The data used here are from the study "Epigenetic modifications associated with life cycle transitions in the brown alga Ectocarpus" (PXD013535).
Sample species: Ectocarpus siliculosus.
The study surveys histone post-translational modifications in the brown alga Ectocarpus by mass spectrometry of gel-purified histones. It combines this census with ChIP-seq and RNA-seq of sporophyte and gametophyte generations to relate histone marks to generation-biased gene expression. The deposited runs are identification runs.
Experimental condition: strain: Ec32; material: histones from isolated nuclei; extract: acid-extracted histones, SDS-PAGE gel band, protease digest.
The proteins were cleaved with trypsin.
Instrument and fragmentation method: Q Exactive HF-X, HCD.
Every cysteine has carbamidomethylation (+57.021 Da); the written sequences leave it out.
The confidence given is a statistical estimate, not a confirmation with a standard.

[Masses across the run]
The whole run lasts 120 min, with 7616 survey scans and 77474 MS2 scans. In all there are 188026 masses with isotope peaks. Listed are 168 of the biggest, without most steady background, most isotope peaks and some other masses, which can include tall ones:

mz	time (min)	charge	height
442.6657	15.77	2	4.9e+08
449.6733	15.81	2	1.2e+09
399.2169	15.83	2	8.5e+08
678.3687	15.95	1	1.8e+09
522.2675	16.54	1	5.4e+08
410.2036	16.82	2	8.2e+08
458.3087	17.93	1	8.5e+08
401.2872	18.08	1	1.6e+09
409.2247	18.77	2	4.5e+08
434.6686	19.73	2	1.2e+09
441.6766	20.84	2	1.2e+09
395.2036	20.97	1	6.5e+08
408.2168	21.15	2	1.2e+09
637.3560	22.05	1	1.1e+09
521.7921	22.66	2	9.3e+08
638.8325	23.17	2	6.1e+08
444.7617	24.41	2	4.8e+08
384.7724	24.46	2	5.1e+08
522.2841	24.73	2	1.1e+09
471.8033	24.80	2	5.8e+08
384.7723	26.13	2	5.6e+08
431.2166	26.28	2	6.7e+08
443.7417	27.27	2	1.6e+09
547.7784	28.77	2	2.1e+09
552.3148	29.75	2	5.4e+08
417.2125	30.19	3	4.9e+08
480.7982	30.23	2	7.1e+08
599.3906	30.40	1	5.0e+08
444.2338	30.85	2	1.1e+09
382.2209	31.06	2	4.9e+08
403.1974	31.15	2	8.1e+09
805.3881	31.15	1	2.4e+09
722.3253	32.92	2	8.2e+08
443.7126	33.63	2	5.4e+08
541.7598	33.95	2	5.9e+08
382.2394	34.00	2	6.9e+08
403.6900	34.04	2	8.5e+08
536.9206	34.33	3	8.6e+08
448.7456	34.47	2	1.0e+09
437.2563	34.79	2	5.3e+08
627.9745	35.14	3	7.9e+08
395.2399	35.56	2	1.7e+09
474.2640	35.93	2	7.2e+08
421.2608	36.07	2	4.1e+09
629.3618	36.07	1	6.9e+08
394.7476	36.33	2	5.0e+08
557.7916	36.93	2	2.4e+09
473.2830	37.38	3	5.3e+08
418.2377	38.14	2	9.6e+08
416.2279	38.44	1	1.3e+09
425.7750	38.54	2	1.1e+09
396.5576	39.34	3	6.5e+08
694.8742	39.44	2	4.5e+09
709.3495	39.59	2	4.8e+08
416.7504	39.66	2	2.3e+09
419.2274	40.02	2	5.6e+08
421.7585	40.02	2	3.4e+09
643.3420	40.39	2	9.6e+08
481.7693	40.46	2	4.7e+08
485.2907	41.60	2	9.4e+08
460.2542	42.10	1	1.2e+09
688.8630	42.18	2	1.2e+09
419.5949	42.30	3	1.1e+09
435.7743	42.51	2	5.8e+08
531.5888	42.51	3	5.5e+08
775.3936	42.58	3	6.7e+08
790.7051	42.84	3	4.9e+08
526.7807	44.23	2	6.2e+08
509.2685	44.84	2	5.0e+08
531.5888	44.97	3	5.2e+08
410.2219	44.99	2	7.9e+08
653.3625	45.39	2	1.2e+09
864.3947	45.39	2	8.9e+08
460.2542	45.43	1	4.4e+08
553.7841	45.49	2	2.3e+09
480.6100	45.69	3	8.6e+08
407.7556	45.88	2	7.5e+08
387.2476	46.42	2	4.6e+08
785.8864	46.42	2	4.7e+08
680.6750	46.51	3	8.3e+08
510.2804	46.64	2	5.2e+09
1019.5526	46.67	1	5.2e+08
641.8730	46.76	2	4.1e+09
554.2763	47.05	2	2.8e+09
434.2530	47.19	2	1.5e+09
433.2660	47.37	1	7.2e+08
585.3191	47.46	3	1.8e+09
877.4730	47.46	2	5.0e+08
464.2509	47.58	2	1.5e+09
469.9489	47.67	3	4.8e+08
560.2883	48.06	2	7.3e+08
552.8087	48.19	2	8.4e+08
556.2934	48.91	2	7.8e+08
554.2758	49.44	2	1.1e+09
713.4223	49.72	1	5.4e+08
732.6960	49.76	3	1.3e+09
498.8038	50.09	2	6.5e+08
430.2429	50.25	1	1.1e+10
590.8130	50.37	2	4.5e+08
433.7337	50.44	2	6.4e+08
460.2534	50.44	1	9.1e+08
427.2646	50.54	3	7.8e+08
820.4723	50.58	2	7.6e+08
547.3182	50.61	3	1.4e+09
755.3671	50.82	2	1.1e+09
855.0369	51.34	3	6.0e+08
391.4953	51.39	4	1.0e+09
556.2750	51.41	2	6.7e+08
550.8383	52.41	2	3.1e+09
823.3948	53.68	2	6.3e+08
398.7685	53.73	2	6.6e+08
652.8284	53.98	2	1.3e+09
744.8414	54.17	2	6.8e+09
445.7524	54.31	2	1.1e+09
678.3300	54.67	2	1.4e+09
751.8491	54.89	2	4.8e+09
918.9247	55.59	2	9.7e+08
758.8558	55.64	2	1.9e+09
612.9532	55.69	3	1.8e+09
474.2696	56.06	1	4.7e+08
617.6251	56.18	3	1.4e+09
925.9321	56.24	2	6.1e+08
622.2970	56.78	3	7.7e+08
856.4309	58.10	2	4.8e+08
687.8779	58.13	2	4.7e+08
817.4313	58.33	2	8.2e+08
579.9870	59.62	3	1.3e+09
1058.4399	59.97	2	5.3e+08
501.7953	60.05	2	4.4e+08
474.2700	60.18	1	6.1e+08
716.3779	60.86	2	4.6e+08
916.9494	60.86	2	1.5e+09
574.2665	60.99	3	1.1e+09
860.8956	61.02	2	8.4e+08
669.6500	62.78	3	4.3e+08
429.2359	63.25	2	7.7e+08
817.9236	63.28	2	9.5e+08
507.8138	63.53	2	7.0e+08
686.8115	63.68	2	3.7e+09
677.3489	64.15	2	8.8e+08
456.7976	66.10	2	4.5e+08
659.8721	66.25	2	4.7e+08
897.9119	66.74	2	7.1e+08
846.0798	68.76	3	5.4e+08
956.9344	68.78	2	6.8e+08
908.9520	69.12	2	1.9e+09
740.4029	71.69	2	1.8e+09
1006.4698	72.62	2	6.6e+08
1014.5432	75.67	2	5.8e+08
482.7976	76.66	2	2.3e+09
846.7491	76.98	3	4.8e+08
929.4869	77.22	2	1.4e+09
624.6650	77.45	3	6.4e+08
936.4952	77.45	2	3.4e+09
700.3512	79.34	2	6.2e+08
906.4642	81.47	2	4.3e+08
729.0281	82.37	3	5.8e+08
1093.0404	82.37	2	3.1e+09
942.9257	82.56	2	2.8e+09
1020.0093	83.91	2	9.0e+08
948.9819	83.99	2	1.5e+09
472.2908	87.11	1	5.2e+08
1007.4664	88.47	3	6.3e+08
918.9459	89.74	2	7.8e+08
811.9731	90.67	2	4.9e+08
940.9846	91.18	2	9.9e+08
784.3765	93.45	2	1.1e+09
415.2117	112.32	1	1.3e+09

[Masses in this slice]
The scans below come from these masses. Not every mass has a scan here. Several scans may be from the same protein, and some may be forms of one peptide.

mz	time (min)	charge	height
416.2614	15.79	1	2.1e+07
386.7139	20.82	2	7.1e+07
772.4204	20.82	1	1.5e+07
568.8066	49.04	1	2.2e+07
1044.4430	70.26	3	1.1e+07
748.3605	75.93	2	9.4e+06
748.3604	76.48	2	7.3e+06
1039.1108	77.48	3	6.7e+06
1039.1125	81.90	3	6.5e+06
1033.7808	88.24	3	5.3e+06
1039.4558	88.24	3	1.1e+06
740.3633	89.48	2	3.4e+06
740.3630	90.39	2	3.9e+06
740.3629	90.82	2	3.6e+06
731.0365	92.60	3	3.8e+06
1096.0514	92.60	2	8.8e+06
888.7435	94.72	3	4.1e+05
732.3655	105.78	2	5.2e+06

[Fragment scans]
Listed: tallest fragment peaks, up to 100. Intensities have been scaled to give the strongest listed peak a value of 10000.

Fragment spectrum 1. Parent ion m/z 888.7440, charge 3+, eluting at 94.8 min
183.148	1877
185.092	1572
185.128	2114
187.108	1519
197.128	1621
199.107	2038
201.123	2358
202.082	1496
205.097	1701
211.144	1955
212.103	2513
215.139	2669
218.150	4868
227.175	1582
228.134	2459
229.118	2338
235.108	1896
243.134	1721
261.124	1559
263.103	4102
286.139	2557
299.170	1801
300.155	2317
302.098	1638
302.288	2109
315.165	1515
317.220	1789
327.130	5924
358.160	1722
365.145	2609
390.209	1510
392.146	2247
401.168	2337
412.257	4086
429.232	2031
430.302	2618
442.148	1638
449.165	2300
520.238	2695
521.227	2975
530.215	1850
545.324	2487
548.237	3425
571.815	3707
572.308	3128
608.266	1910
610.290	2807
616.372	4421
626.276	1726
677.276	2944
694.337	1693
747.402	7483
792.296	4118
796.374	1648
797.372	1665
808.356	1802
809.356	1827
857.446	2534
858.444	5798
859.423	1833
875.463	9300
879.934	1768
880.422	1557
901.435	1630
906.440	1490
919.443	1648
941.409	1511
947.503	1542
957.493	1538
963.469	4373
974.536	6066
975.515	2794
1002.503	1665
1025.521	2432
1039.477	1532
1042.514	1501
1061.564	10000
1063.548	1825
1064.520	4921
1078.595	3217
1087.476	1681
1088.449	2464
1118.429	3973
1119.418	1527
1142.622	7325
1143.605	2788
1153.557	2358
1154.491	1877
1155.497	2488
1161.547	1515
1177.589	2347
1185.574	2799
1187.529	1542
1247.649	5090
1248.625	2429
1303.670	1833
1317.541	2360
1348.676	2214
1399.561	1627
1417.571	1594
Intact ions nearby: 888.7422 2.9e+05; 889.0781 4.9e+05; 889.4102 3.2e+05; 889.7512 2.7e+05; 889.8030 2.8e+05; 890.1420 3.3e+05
Match: FDEGVEDPNDPTTWSVQMADLVAK [99%]
Source protein: glycerophosphodiester phosphodiesterase (Esi_0132_0008, D8LEK2)
Marked peaks: 201.123 is y2-NH3 | 218.150 is y2 | 235.108 is a2 | 263.103 is b2 | 286.139 is int EGV | 300.155 is int PTT | 302.098 is int DEG | 315.165 is int SVQ | 317.220 is y3 | 327.130 is int DPN | 392.146 is b3 | 401.168 is int DEGV | 429.232 is y8-H2O^2+ | 430.302 is y4 | 449.165 is b4 | 520.238 is a5 | 530.215 is b5-H2O | 545.324 is y5 | 548.237 is b5 | 616.372 is y6 | 626.276 is int PNDPTT | 677.276 is b6 | 747.402 is y7 | 792.296 is b7 | 857.446 is y8-H2O | 858.444 is y8-NH3 | 875.463 is y8 | 879.934 is y16-NH3^2+ | 957.493 is y9-NH3 | 974.536 is y9 | 1061.564 is y10 | 1118.429 is b10 | 1247.649 is y11 | 1348.676 is y12 | 1399.561 is b13-H2O | 1417.571 is b13

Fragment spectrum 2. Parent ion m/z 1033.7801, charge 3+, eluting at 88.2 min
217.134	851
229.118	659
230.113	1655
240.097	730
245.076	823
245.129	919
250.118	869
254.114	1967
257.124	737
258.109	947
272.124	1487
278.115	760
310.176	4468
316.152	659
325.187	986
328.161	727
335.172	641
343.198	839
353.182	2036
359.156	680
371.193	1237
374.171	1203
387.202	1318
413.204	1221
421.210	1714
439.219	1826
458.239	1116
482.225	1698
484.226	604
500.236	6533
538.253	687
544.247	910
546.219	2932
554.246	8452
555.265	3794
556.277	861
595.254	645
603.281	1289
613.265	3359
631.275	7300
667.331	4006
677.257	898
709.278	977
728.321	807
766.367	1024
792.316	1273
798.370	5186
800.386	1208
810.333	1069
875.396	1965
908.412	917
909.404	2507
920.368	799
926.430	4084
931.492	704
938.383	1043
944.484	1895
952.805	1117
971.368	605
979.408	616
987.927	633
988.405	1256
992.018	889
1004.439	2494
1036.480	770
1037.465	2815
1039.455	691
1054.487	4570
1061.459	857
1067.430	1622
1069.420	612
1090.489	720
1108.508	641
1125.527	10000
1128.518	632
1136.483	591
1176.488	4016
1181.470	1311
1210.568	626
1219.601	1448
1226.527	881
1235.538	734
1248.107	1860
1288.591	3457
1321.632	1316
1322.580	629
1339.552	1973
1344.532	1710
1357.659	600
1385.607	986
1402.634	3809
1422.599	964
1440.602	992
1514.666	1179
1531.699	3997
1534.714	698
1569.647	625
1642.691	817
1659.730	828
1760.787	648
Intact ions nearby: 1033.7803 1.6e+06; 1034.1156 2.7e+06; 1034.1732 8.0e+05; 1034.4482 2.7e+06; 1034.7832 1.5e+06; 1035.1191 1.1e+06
Match: SPSVEMPFEGDYTQENYAQQMIDEYK [99%]
Source protein: glycerophosphodiester phosphodiesterase (Esi_0132_0008, D8LEK2)
Marked peaks: 217.134 is int PF-CO | 229.118 is int VE | 230.113 is int TQ | 240.097 is int QE-H2O | 245.076 is int DE | 245.129 is int PF | 250.118 is int NY-CO | 254.114 is b3-H2O | 257.124 is int QQ | 258.109 is int QE | 272.124 is b3 | 278.115 is int NY | 310.176 is y2 | 316.152 is int SVE | 328.161 is int AQQ | 343.198 is a4 | 353.182 is b4-H2O | 359.156 is int TQE | 371.193 is b4 | 374.171 is int PFE | 413.204 is int PSVE | 421.210 is y3-H2O | 439.219 is y3 | 482.225 is b5-H2O | 500.236 is b5 | 544.247 is int PSVEM | 546.219 is int PFEGD | 554.246 is y4 | 603.281 is a6 | 613.265 is b6-H2O | 631.275 is b6 | 667.331 is y5 | 709.278 is int PFEGDY | 798.370 is y6 | 875.396 is b8 | 908.412 is y7-H2O | 909.404 is y7-NH3 | 926.430 is y7 | 1004.439 is b9 | 1036.480 is y8-H2O | 1037.465 is y8-NH3 | 1054.487 is y8 | 1061.459 is b10 | 1108.508 is y9-NH3 | 1125.527 is y9 | 1176.488 is b11 | 1226.527 is y20-NH3^2+ | 1288.591 is y10 | 1339.552 is b12 | 1385.607 is y11-NH3 | 1402.634 is y11 | 1422.599 is b13-H2O | 1440.602 is b13 | 1659.730 is y13 | 1760.787 is y14

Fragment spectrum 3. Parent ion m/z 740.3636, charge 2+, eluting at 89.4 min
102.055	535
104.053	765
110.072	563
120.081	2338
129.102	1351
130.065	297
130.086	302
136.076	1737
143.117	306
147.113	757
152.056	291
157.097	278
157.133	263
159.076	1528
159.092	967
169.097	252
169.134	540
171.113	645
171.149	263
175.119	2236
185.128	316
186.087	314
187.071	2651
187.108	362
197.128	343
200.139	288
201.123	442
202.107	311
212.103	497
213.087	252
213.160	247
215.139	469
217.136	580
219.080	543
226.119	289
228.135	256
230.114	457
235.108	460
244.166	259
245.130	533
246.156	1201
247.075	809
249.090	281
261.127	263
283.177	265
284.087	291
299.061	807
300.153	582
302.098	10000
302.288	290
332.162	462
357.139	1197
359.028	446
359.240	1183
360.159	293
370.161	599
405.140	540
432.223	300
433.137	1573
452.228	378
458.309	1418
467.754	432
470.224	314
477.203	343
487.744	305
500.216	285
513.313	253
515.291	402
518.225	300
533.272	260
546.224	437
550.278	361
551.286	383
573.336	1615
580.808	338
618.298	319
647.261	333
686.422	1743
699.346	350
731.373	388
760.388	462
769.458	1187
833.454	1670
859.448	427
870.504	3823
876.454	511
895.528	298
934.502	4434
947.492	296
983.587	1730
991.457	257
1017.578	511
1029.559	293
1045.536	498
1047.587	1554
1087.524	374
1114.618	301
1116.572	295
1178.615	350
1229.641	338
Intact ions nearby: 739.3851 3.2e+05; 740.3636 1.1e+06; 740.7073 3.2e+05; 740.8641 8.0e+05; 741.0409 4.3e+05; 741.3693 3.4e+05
Match: DADMLTM[+15.9949]LDVLAR [99%]
Source protein: glycerophosphodiester phosphodiesterase (Esi_0132_0008, D8LEK2)
Marked peaks: 104.053 is Imm-M | 157.133 is int LA-CO | 159.076 is a2 | 175.119 is y1 | 185.128 is int LA | 187.071 is b2 | 197.128 is int LT-H2O | 213.160 is int VL | 215.139 is int LT | 217.136 is int ML-CO | 219.080 is int DM-CO | 245.130 is int ML | 246.156 is y2 | 247.075 is int DM | 249.090 is int TM[+15.9949] | 261.127 is int M[+15.9949]L | 284.087 is b3-H2O | 302.098 is b3 | 359.240 is y3 | 360.159 is int DML | 405.140 is a4 | 433.137 is b4 | 458.309 is y4 | 467.754 is y8^2+ | 477.203 is int TM[+15.9949]LD | 515.291 is y9-H2O^2+ | 518.225 is a5 | 546.224 is b5 | 573.336 is y5 | 580.808 is y10-H2O^2+ | 686.422 is y6 | 769.458 is y7-CH4SO | 833.454 is y7 | 870.504 is y8-CH4SO | 934.502 is y8 | 983.587 is y9-CH4SO | 1047.587 is y9

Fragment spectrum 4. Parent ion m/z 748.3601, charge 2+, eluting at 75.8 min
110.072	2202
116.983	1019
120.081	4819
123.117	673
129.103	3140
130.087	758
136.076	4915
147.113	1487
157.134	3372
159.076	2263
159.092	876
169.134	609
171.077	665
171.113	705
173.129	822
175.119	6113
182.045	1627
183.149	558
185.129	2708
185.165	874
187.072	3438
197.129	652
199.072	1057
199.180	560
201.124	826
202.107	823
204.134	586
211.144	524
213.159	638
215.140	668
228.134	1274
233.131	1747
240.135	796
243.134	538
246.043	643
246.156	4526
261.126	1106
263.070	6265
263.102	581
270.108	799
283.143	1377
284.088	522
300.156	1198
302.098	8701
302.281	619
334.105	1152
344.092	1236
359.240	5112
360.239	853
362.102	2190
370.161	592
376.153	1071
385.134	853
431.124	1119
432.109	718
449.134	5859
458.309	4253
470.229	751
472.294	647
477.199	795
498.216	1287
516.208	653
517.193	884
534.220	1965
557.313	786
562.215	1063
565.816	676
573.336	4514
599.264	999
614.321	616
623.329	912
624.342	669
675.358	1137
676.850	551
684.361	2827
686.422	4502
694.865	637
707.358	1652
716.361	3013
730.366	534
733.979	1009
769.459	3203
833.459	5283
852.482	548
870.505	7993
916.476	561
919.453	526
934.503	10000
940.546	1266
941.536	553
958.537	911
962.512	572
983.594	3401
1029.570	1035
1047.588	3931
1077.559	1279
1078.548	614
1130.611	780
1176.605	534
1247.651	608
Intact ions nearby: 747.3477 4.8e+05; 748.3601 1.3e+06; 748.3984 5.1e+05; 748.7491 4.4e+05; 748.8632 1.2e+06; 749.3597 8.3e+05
Compared with scan 3, this peptide measures about 15.99 Da heavier. Shared peaks include scan 3's y2, y3, y4, y5, y6, y7, y8 and y9. Moved by the same mass: that scan's b4 to 449.134, b5 to 562.215.
Match: DADM[+15.9949]LTM[+15.9949]LDVLAR [99%]
Source protein: glycerophosphodiester phosphodiesterase (Esi_0132_0008, D8LEK2)
Marked peaks: 157.134 is int LA-CO | 159.076 is a2 | 175.119 is y1 | 185.129 is int LA | 185.165 is int VL-CO | 187.072 is b2 | 197.129 is int LT-H2O | 213.159 is int VL | 215.140 is int LT | 233.131 is int M[+15.9949]L-CO | 246.156 is y2 | 261.126 is int M[+15.9949]L | 263.070 is int DM[+15.9949] | 284.088 is b3-H2O | 302.098 is b3 | 334.105 is int ADM[+15.9949] | 359.240 is y3 | 376.153 is int DM[+15.9949]L | 385.134 is b4-CH4SO | 431.124 is b4-H2O | 449.134 is b4 | 458.309 is y4 | 477.199 is int DM[+15.9949]LT | 534.220 is a5 | 562.215 is b5 | 573.336 is y5 | 599.264 is b6-CH4SO | 686.422 is y6 | 716.361 is prec-CH4SO^2+ | 769.459 is y7-CH4SO | 833.459 is y7 | 870.505 is y8-CH4SO | 934.503 is y8 | 983.594 is y9-CH4SO | 1029.570 is y9-H2O | 1047.588 is y9 | 1176.605 is y10-H2O

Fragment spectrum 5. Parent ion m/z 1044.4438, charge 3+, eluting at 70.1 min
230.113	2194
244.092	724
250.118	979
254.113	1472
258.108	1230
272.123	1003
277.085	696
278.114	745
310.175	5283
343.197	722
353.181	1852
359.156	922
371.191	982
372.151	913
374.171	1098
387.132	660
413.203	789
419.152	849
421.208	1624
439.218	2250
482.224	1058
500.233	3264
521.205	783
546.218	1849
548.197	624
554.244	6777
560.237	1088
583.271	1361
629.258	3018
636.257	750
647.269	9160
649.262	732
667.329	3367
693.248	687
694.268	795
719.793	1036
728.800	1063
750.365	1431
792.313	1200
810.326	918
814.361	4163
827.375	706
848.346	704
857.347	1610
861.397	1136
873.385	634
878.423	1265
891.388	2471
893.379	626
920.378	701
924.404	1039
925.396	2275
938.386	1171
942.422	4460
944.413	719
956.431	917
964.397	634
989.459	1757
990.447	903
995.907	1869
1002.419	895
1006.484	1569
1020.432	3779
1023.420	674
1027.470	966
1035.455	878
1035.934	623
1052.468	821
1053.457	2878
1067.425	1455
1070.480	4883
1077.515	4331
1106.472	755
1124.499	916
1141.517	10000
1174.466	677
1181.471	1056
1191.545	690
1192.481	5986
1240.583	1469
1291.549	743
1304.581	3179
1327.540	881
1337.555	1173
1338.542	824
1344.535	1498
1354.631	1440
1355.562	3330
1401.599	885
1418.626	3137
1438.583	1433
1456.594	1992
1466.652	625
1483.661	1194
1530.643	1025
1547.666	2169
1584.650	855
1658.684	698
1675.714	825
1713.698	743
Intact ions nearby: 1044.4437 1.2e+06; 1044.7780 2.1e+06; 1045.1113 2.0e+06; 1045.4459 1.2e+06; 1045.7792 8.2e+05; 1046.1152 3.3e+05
Against scan 2, the neutral mass is about 31.99 Da heavier. The peaks in common include scan 2's b3, b4, b5, y2, y3, y4 and y5.
Match: SPSVEM[+15.9949]PFEGDYTQENYAQQM[+15.9949]IDEYK [98%]
Source protein: glycerophosphodiester phosphodiesterase (Esi_0132_0008, D8LEK2)
Marked peaks: 230.113 is int TQ | 244.092 is int EN | 250.118 is int NY-CO | 254.113 is b3-H2O | 258.108 is int QE | 272.123 is b3 | 277.085 is int EM[+15.9949] | 278.114 is int NY | 310.175 is y2 | 343.197 is a4 | 353.181 is b4-H2O | 359.156 is int TQE | 371.191 is b4 | 372.151 is int QEN | 374.171 is int PFE | 413.203 is int PSVE | 421.208 is y3-H2O | 439.218 is y3 | 482.224 is b5-H2O | 500.233 is b5 | 521.205 is int EM[+15.9949]PF | 546.218 is int PFEGD | 554.244 is y4 | 560.237 is int PSVEM[+15.9949] | 583.271 is b6-CH4SO | 629.258 is b6-H2O | 647.269 is b6 | 667.329 is y5 | 750.365 is y6-CH4SO | 814.361 is y6 | 873.385 is b8-H2O | 878.423 is y7-CH4SO | 891.388 is b8 | 924.404 is y7-H2O | 925.396 is y7-NH3 | 942.422 is y7 | 956.431 is b9-CH4SO | 1002.419 is b9-H2O | 1006.484 is y8-CH4SO | 1020.432 is b9 | 1052.468 is y8-H2O | 1053.457 is y8-NH3 | 1070.480 is y8 | 1077.515 is y9-CH4SO | 1124.499 is y9-NH3 | 1141.517 is y9 | 1174.466 is b11-H2O | 1192.481 is b11 | 1240.583 is y10-CH4SO | 1291.549 is b12-CH4SO | 1304.581 is y10 | 1354.631 is y11-CH4SO | 1401.599 is y11-NH3 | 1418.626 is y11 | 1438.583 is b13-H2O | 1456.594 is b13 | 1483.661 is y12-CH4SO | 1530.643 is y12-NH3 | 1547.666 is y12 | 1584.650 is b14 | 1658.684 is y13-NH3 | 1675.714 is y13 | 1713.698 is b15

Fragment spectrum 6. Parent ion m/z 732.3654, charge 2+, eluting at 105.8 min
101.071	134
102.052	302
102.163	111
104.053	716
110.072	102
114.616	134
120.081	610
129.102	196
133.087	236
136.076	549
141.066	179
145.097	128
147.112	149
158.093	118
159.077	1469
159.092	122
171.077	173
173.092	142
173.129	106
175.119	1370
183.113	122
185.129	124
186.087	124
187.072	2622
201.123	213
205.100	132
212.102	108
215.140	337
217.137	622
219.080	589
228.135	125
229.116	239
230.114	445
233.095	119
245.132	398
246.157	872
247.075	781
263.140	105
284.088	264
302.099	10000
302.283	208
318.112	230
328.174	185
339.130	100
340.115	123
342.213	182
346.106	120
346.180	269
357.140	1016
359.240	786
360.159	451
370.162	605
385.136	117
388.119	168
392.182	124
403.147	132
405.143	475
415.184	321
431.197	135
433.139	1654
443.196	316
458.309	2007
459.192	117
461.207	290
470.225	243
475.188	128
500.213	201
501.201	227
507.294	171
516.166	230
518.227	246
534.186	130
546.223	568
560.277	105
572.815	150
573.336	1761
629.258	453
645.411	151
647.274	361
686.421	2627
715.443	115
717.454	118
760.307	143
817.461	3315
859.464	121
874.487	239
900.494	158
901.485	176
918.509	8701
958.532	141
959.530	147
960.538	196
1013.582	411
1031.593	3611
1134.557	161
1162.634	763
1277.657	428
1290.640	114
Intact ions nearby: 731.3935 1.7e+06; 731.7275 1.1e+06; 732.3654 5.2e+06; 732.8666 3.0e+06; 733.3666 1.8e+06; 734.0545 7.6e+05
Compared with scan 3, the neutral mass is about 16.00 Da lighter. The peaks in common include that scan's b4, b5, y1, y2, y3, y4, y5 and y6. Shifted by that mass: that scan's y7 to 817.461, y8 to 918.509, y9 to 1031.593.
Match: DADMLTMLDVLAR [99%]
Source protein: glycerophosphodiester phosphodiesterase (Esi_0132_0008, D8LEK2)
Marked peaks: 104.053 is Imm-M | 158.093 is y1-NH3 | 159.077 is a2 | 175.119 is y1 | 185.129 is int LA | 187.072 is b2 | 205.100 is int TM-CO | 215.140 is int LT | 217.137 is int ML-CO | 219.080 is int DM-CO | 233.095 is int TM | 245.132 is int ML | 246.157 is y2 | 247.075 is int DM | 284.088 is b3-H2O | 302.099 is b3 | 318.112 is int ADM | 342.213 is y3-NH3 | 346.180 is int MLT | 359.240 is y3 | 360.159 is int DML | 405.143 is a4 | 431.197 is int ADML | 433.139 is b4 | 458.309 is y4 | 461.207 is int DMLT | 507.294 is y9-H2O^2+ | 518.227 is a5 | 546.223 is b5 | 572.815 is y10-H2O^2+ | 573.336 is y5 | 629.258 is b6-H2O | 647.274 is b6 | 686.421 is y6 | 760.307 is b7-H2O | 817.461 is y7 | 900.494 is y8-H2O | 901.485 is y8-NH3 | 918.509 is y8 | 1013.582 is y9-H2O | 1031.593 is y9 | 1162.634 is y10 | 1277.657 is y11

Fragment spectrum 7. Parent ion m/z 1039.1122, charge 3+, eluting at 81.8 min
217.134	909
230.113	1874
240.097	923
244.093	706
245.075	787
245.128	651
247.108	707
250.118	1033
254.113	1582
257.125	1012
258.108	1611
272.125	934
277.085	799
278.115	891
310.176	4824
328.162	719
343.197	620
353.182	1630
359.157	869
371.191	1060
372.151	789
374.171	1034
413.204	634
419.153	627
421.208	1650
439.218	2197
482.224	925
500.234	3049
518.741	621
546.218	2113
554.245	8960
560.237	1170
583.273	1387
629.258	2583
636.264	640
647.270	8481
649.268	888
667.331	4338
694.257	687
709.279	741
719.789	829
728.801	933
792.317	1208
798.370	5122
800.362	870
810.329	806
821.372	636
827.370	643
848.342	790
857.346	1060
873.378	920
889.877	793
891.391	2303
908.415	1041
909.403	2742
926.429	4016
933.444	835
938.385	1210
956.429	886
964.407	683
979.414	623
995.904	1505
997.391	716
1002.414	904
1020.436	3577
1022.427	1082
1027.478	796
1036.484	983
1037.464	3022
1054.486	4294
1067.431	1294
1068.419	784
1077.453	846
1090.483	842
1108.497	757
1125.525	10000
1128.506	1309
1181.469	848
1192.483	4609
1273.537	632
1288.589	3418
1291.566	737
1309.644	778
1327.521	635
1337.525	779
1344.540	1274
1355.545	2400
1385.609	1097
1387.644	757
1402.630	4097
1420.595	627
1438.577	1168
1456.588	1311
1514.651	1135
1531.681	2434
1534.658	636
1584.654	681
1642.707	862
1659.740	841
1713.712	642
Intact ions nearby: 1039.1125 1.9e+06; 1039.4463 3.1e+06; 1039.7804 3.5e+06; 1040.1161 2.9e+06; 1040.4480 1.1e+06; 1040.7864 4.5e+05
Compared with scan 5, this peptide measures about 15.99 Da lighter. The peaks in common include scan 5's b9, b11, b13, b14, y2, y3, y4 and y5. Moved by the same mass: scan 5's y6 to 798.370, y7 to 926.429, y8 to 1054.486, y9 to 1125.525, y10 to 1288.589.
Match: SPSVEM[+15.9949]PFEGDYTQENYAQQMIDEYK [99%]
Source protein: glycerophosphodiester phosphodiesterase (Esi_0132_0008, D8LEK2)
Marked peaks: 217.134 is int PF-CO | 230.113 is int TQ | 240.097 is int QE-H2O | 244.093 is int EN | 245.075 is int DE | 245.128 is int PF | 250.118 is int NY-CO | 254.113 is b3-H2O | 257.125 is int QQ | 258.108 is int QE | 272.125 is b3 | 277.085 is int EM[+15.9949] | 278.115 is int NY | 310.176 is y2 | 328.162 is int AQQ | 343.197 is a4 | 353.182 is b4-H2O | 359.157 is int TQE | 371.191 is b4 | 372.151 is int QEN | 374.171 is int PFE | 413.204 is int PSVE | 421.208 is y3-H2O | 439.218 is y3 | 482.224 is b5-H2O | 500.234 is b5 | 518.741 is y8-H2O^2+ | 546.218 is int PFEGD | 554.245 is y4 | 560.237 is int PSVEM[+15.9949] | 583.273 is b6-CH4SO | 629.258 is b6-H2O | 647.270 is b6 | 667.331 is y5 | 709.279 is int PFEGDY | 798.370 is y6 | 821.372 is y13-H2O^2+ | 873.378 is b8-H2O | 891.391 is b8 | 908.415 is y7-H2O | 909.403 is y7-NH3 | 926.429 is y7 | 1002.414 is b9-H2O | 1020.436 is b9 | 1036.484 is y8-H2O | 1037.464 is y8-NH3 | 1054.486 is y8 | 1077.453 is b10 | 1108.497 is y9-NH3 | 1125.525 is y9 | 1192.483 is b11 | 1288.589 is y10 | 1337.525 is b12-H2O | 1355.545 is b12 | 1385.609 is y11-NH3 | 1402.630 is y11 | 1438.577 is b13-H2O | 1456.588 is b13 | 1514.651 is y25^2+ | 1531.681 is y12 | 1584.654 is b14 | 1642.707 is y13-NH3 | 1659.740 is y13

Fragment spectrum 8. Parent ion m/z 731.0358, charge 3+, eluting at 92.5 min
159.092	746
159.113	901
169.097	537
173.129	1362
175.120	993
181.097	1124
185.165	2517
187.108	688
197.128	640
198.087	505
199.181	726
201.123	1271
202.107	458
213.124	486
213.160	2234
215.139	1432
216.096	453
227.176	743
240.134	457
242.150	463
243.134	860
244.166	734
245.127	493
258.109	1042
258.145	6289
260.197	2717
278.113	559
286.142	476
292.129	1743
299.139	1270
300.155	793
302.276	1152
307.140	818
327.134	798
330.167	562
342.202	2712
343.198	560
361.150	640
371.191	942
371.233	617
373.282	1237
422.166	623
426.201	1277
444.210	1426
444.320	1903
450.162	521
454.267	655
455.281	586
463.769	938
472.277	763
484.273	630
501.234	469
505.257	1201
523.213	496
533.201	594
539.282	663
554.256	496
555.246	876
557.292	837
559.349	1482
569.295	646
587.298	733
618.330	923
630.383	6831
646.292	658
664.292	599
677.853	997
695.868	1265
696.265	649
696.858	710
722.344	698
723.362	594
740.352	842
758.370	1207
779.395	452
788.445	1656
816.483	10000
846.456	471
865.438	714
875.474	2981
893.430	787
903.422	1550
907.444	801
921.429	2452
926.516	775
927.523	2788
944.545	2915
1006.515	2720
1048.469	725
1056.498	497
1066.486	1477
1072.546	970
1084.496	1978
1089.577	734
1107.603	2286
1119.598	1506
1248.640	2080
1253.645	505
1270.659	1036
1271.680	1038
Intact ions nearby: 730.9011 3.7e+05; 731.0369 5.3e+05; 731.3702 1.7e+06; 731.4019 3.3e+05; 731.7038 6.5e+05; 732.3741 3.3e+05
Match: SGLLTDGGGYYYQSVADAILK [99%]
Source protein: glycerophosphodiester phosphodiesterase (Esi_0132_0008, D8LEK2)
Marked peaks: 159.113 is int SV-CO | 169.097 is int SV-H2O | 187.108 is int SV | 197.128 is int LT-H2O | 198.087 is int QS-H2O | 199.181 is int LL-CO | 215.139 is int LT | 216.096 is int QS | 227.176 is int LL | 240.134 is b3-H2O | 258.109 is int ADA | 258.145 is b3 | 260.197 is y2 | 278.113 is int GGY | 286.142 is int VAD | 292.129 is int YQ | 299.139 is int YY-CO | 300.155 is int DAI | 327.134 is int YY | 330.167 is int LTD | 371.191 is int ADAI | 371.233 is b4 | 373.282 is y3 | 444.320 is y4 | 454.267 is b5-H2O | 463.769 is y9-H2O^2+ | 472.277 is b5 | 559.349 is y5 | 569.295 is b6-H2O | 587.298 is b6 | 630.383 is y6 | 740.352 is b9-H2O | 758.370 is b9 | 816.483 is y8 | 903.422 is b10-H2O | 921.429 is b10 | 927.523 is y9-NH3 | 944.545 is y9 | 1056.498 is a11 | 1066.486 is b11-H2O | 1084.496 is b11 | 1107.603 is y10 | 1253.645 is y11-NH3 | 1270.659 is y11

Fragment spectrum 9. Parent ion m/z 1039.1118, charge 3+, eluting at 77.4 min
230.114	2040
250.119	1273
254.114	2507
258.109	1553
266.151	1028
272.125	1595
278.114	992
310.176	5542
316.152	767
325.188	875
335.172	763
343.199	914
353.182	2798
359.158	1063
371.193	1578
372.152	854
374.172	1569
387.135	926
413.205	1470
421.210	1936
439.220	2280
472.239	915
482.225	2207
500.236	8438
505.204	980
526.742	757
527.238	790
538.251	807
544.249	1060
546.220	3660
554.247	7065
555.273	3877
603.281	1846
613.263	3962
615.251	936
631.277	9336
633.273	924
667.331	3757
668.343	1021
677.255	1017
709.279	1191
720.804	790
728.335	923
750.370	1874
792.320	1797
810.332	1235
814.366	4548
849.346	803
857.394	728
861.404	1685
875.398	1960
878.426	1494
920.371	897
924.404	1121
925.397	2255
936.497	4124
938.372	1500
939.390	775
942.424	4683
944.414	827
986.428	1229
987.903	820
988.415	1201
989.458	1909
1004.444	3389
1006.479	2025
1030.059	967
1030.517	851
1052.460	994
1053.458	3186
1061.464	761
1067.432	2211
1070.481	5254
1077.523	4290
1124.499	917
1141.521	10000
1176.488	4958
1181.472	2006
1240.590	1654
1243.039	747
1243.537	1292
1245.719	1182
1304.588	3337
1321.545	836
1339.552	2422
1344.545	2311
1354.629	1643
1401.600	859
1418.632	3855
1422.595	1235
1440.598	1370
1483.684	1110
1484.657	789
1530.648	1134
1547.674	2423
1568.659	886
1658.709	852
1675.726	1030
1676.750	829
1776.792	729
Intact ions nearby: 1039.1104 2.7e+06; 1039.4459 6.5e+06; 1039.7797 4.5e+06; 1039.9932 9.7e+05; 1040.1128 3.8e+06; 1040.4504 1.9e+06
Same precursor as scan 7, but 4 min earlier. A modification may sit on another residue here, which would move the fragments between the two sites. Shared peaks include that scan's b3, b4, b5, y2, y3, y4 and y5.
Match: SPSVEMPFEGDYTQENYAQQM[+15.9949]IDEYK [99%]
Source protein: glycerophosphodiester phosphodiesterase (Esi_0132_0008, D8LEK2)
Marked peaks: 230.114 is int TQ | 250.119 is int NY-CO | 254.114 is b3-H2O | 258.109 is int QE | 272.125 is b3 | 278.114 is int NY | 310.176 is y2 | 316.152 is int SVE | 343.199 is a4 | 353.182 is b4-H2O | 359.158 is int TQE | 371.193 is b4 | 372.152 is int QEN | 374.172 is int PFE | 413.205 is int PSVE | 421.210 is y3-H2O | 439.220 is y3 | 472.239 is a5 | 482.225 is b5-H2O | 500.236 is b5 | 526.742 is y8-H2O^2+ | 527.238 is y8-NH3^2+ | 546.220 is int PFEGD | 554.247 is y4 | 603.281 is a6 | 613.263 is b6-H2O | 631.277 is b6 | 667.331 is y5 | 709.279 is int PFEGDY | 728.335 is b7 | 750.370 is y6-CH4SO | 814.366 is y6 | 857.394 is b8-H2O | 875.398 is b8 | 878.426 is y7-CH4SO | 925.397 is y7-NH3 | 942.424 is y7 | 986.428 is b9-H2O | 1004.444 is b9 | 1006.479 is y8-CH4SO | 1053.458 is y8-NH3 | 1061.464 is b10 | 1070.481 is y8 | 1077.523 is y9-CH4SO | 1124.499 is y9-NH3 | 1141.521 is y9 | 1176.488 is b11 | 1240.590 is y10-CH4SO | 1243.039 is y20^2+ | 1243.537 is y20^2+ 13C | 1304.588 is y10 | 1321.545 is b12-H2O | 1339.552 is b12 | 1354.629 is y11-CH4SO | 1401.600 is y11-NH3 | 1418.632 is y11 | 1422.595 is y23^2+ | 1440.598 is b13 | 1530.648 is y12-NH3 | 1547.674 is y12 | 1568.659 is b14 | 1658.709 is y13-NH3 | 1675.726 is y13 | 1776.792 is y14

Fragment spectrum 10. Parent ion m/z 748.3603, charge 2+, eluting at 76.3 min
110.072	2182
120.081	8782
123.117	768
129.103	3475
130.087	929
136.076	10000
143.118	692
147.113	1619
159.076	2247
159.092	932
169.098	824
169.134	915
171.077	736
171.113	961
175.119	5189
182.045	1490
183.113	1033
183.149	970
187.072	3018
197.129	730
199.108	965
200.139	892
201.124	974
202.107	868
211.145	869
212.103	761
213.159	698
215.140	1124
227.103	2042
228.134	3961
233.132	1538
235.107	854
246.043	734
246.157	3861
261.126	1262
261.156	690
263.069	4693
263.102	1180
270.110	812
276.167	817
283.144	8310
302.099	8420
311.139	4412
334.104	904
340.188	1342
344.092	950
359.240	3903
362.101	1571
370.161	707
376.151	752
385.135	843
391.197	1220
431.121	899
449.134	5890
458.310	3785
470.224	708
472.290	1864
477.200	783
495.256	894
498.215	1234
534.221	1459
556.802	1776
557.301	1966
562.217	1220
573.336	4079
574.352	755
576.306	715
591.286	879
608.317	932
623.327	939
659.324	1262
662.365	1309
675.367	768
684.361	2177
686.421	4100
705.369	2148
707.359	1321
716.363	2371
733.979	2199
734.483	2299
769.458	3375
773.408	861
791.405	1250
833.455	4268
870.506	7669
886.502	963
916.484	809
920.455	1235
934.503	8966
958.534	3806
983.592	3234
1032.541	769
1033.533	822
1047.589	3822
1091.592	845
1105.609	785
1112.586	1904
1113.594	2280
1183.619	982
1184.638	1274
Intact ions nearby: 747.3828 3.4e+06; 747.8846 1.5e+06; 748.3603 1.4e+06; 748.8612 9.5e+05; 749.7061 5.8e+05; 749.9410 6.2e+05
The same precursor as scan 4 and at about the same time. Shared peaks include scan 4's y2, y3, y4, y5, y6, y7, y8 and y9.
Match: DADM[+15.9949]LTM[+15.9949]LDVLAR [99%]
Source protein: glycerophosphodiester phosphodiesterase (Esi_0132_0008, D8LEK2)
Marked peaks: 159.076 is a2 | 175.119 is y1 | 187.072 is b2 | 246.157 is y2 | 302.099 is b3 | 359.240 is y3 | 376.151 is int DM[+15.9949]L | 385.135 is b4-CH4SO | 431.121 is b4-H2O | 449.134 is b4 | 458.310 is y4 | 477.200 is int DM[+15.9949]LT | 534.221 is a5 | 562.217 is b5 | 573.336 is y5 | 686.421 is y6 | 716.363 is prec-CH4SO^2+ | 769.458 is y7-CH4SO | 833.455 is y7 | 870.506 is y8-CH4SO | 934.503 is y8 | 983.592 is y9-CH4SO | 1047.589 is y9

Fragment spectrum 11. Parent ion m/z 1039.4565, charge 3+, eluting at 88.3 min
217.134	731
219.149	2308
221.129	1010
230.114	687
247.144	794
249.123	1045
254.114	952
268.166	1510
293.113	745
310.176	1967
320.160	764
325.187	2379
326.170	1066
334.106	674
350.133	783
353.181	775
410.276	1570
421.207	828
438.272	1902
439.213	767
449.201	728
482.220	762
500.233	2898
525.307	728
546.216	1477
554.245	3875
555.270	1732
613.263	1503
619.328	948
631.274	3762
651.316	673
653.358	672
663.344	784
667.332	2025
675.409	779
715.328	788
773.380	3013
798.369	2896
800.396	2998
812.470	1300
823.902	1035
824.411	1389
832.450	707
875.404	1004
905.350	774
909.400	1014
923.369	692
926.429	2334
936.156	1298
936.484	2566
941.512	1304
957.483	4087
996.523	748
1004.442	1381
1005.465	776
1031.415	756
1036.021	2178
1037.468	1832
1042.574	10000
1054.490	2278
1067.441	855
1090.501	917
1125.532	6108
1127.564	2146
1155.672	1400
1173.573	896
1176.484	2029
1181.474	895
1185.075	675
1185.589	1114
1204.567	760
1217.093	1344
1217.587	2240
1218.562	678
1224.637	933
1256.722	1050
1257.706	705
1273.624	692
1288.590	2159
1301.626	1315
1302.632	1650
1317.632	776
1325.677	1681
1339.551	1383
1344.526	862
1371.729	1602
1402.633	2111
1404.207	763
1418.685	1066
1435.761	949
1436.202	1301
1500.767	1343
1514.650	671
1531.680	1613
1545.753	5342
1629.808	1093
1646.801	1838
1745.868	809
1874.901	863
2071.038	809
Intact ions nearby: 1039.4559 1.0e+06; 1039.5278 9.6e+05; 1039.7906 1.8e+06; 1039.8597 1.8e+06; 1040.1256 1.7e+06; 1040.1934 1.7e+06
Match: SPSVEMP[+15.9949]FEGDYTQENYAQQMIDEYK as its M+1 isotope [85%]
Source protein: glycerophosphodiester phosphodiesterase (Esi_0132_0008, D8LEK2)
Marked peaks: 254.114 is b3-H2O | 310.176 is y2 | 353.181 is b4-H2O | 421.207 is y3-H2O | 482.220 is b5-H2O | 500.233 is b5 | 554.245 is y4 | 613.263 is b6-H2O | 631.274 is b6 | 667.332 is y5 | 798.369 is y6 | 909.400 is y7-NH3 | 926.429 is y7 | 1037.468 is y8-NH3 | 1054.490 is y8 | 1125.532 is y9 | 1288.590 is y10 | 1402.633 is y11 | 1514.650 is y25^2+ | 1531.680 is y12

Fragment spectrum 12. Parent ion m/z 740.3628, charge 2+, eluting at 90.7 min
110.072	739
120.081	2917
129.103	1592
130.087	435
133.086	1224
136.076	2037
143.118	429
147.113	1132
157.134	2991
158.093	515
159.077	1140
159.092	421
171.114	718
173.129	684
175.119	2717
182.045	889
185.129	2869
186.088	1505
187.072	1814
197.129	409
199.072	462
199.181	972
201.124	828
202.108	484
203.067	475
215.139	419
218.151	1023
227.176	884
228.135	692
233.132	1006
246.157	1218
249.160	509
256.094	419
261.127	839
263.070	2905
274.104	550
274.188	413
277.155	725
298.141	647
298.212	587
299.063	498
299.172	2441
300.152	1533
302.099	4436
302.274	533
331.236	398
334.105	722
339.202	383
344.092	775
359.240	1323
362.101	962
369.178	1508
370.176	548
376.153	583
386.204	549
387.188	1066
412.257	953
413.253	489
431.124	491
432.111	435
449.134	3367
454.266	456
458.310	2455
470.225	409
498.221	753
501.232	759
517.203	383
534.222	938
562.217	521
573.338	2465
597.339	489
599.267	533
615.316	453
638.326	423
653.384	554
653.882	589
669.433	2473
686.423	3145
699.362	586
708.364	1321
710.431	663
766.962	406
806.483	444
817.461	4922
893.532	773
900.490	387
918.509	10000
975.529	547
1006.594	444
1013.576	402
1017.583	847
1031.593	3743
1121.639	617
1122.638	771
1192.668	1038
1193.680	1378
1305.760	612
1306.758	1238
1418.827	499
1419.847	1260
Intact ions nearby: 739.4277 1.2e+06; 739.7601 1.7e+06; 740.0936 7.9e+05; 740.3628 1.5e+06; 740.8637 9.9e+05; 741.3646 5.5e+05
The same precursor as scan 3. A modification may sit on another residue here, which would move the fragments between the two sites. Recurring here: that scan's b2, b3, y1, y2, y3, y4, y5 and y6.
Match: DADM[+15.9949]LTMLDVLAR [99%]
Source protein: glycerophosphodiester phosphodiesterase (Esi_0132_0008, D8LEK2)
Marked peaks: 158.093 is y1-NH3 | 159.077 is a2 | 175.119 is y1 | 187.072 is b2 | 246.157 is y2 | 274.104 is a3 | 302.099 is b3 | 334.105 is int ADM[+15.9949] | 359.240 is y3 | 376.153 is int DM[+15.9949]L | 431.124 is b4-H2O | 449.134 is b4 | 458.310 is y4 | 498.221 is b5-CH4SO | 534.222 is a5 | 562.217 is b5 | 573.338 is y5 | 599.267 is b6-CH4SO | 638.326 is y11-H2O^2+ | 686.423 is y6 | 708.364 is prec-CH4SO^2+ | 817.461 is y7 | 918.509 is y8 | 1013.576 is y9-H2O | 1031.593 is y9

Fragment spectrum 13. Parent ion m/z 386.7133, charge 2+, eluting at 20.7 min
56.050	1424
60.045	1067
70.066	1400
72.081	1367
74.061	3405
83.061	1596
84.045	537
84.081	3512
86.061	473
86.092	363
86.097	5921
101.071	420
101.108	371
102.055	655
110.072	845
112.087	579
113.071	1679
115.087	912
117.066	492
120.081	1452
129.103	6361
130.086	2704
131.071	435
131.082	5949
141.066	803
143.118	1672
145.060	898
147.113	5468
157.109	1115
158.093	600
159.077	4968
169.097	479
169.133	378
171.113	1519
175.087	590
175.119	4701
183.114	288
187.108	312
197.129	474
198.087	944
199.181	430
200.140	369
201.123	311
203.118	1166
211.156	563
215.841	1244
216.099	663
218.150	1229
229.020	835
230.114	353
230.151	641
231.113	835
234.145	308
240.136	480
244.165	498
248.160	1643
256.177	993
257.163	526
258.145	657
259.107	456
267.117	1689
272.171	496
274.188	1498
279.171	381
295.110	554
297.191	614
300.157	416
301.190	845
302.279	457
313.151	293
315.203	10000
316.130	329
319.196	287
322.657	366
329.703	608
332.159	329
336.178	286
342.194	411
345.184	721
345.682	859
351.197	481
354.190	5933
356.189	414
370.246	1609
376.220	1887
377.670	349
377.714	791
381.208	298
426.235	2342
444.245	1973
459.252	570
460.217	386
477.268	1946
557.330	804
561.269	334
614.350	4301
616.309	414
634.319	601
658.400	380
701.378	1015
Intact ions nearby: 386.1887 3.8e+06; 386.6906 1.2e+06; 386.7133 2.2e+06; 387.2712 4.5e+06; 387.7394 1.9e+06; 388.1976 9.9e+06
Match: ASGIEPAK [99%]
Source protein: glycerophosphodiester phosphodiesterase (Esi_0132_0008, D8LEK2)
Marked peaks: 60.045 is Imm-S | 70.066 is Imm-P | 84.045 is Imm-E-H2O | 84.081 is Imm-K-NH3 | 86.097 is Imm-L/I | 101.108 is Imm-K | 102.055 is Imm-E | 117.066 is int SG-CO | 129.103 is y1-H2O | 130.086 is y1-NH3 | 131.082 is a2 | 141.066 is b2-H2O | 143.118 is int GI-CO | 145.060 is int SG | 147.113 is y1 | 159.077 is b2 | 169.097 is int PA | 171.113 is int GI | 198.087 is b3-H2O | 200.140 is y2-H2O | 201.123 is y2-NH3 | 216.099 is b3 | 218.150 is y2 | 240.136 is int SGI-H2O | 258.145 is int SGI | 279.171 is y5^2+ | 297.191 is y3-H2O | 300.157 is int GIE | 315.203 is y3 | 342.194 is y7-H2O^2+ | 351.197 is y7^2+ | 426.235 is y4-H2O | 444.245 is y4 | 557.330 is y5 | 614.350 is y6 | 701.378 is y7

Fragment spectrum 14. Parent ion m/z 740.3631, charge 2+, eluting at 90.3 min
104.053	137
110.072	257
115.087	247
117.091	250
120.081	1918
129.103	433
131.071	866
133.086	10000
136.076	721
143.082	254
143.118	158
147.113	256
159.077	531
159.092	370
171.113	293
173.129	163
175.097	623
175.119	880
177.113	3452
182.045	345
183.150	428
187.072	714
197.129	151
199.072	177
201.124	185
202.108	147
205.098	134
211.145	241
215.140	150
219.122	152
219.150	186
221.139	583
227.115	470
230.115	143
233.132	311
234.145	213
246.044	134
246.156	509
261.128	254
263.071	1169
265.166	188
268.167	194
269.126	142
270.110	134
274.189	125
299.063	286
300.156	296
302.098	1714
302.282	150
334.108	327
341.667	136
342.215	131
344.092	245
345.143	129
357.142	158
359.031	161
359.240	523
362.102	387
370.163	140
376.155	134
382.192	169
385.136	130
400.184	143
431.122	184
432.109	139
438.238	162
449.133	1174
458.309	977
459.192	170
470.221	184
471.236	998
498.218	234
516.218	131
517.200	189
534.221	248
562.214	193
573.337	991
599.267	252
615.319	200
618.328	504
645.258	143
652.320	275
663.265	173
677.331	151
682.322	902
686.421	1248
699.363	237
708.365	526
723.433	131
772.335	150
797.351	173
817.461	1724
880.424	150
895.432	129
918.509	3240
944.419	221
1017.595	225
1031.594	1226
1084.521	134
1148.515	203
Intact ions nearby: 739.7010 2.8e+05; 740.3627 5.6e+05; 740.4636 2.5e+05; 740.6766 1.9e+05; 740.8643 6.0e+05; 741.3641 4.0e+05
Same precursor as scan 12 and at about the same time. Recurring here: scan 12's y2, y3, y4, y5, y6, y7, y8 and y9.
Match: DADM[+15.9949]LTMLDVLAR [99%]
Source protein: glycerophosphodiester phosphodiesterase (Esi_0132_0008, D8LEK2)
Marked peaks: 104.053 is Imm-M | 159.077 is a2 | 175.119 is y1 | 187.072 is b2 | 246.156 is y2 | 302.098 is b3 | 334.108 is int ADM[+15.9949] | 342.215 is y3-NH3 | 359.240 is y3 | 376.155 is int DM[+15.9949]L | 385.136 is b4-CH4SO | 431.122 is b4-H2O | 449.133 is b4 | 458.309 is y4 | 498.218 is b5-CH4SO | 534.221 is a5 | 562.214 is b5 | 573.337 is y5 | 599.267 is b6-CH4SO | 645.258 is b6-H2O | 663.265 is b6 | 686.421 is y6 | 708.365 is prec-CH4SO^2+ | 817.461 is y7 | 918.509 is y8 | 1031.594 is y9

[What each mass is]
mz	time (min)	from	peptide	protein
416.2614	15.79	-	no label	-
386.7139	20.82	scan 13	ASGIEPAK	glycerophosphodiester phosphodiesterase (D8LEK2)
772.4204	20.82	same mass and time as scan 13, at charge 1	ASGIEPAK	glycerophosphodiester phosphodiesterase (D8LEK2)
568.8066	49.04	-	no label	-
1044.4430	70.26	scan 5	SPSVEM[+15.9949]PFEGDYTQENYAQQM[+15.9949]IDEYK	glycerophosphodiester phosphodiesterase (D8LEK2)
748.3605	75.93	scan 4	DADM[+15.9949]LTM[+15.9949]LDVLAR	glycerophosphodiester phosphodiesterase (D8LEK2)
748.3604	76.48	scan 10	DADM[+15.9949]LTM[+15.9949]LDVLAR	glycerophosphodiester phosphodiesterase (D8LEK2)
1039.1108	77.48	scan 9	SPSVEMPFEGDYTQENYAQQM[+15.9949]IDEYK	glycerophosphodiester phosphodiesterase (D8LEK2)
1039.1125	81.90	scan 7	SPSVEM[+15.9949]PFEGDYTQENYAQQMIDEYK	glycerophosphodiester phosphodiesterase (D8LEK2)
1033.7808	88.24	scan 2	SPSVEMPFEGDYTQENYAQQMIDEYK	glycerophosphodiester phosphodiesterase (D8LEK2)
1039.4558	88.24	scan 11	SPSVEMP[+15.9949]FEGDYTQENYAQQMIDEYK as its M+1 isotope	glycerophosphodiester phosphodiesterase (D8LEK2)
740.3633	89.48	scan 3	DADMLTM[+15.9949]LDVLAR	glycerophosphodiester phosphodiesterase (D8LEK2)
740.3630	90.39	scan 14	DADM[+15.9949]LTMLDVLAR	glycerophosphodiester phosphodiesterase (D8LEK2)
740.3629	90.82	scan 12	DADM[+15.9949]LTMLDVLAR	glycerophosphodiester phosphodiesterase (D8LEK2)
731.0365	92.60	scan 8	SGLLTDGGGYYYQSVADAILK	glycerophosphodiester phosphodiesterase (D8LEK2)
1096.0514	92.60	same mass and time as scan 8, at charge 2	SGLLTDGGGYYYQSVADAILK	glycerophosphodiester phosphodiesterase (D8LEK2)
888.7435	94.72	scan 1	FDEGVEDPNDPTTWSVQMADLVAK	glycerophosphodiester phosphodiesterase (D8LEK2)
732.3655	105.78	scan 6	DADMLTMLDVLAR	glycerophosphodiester phosphodiesterase (D8LEK2)

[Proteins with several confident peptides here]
- Scans 1, 2, 3, 4, 5, 6, 7, 8, 9, 10, 11, 12, 13 and 14: 5 peptides of glycerophosphodiester phosphodiesterase (Esi_0132_0008, D8LEK2). These scans cover residues 224-257, 289-312 and 356-389 of its 416 residues.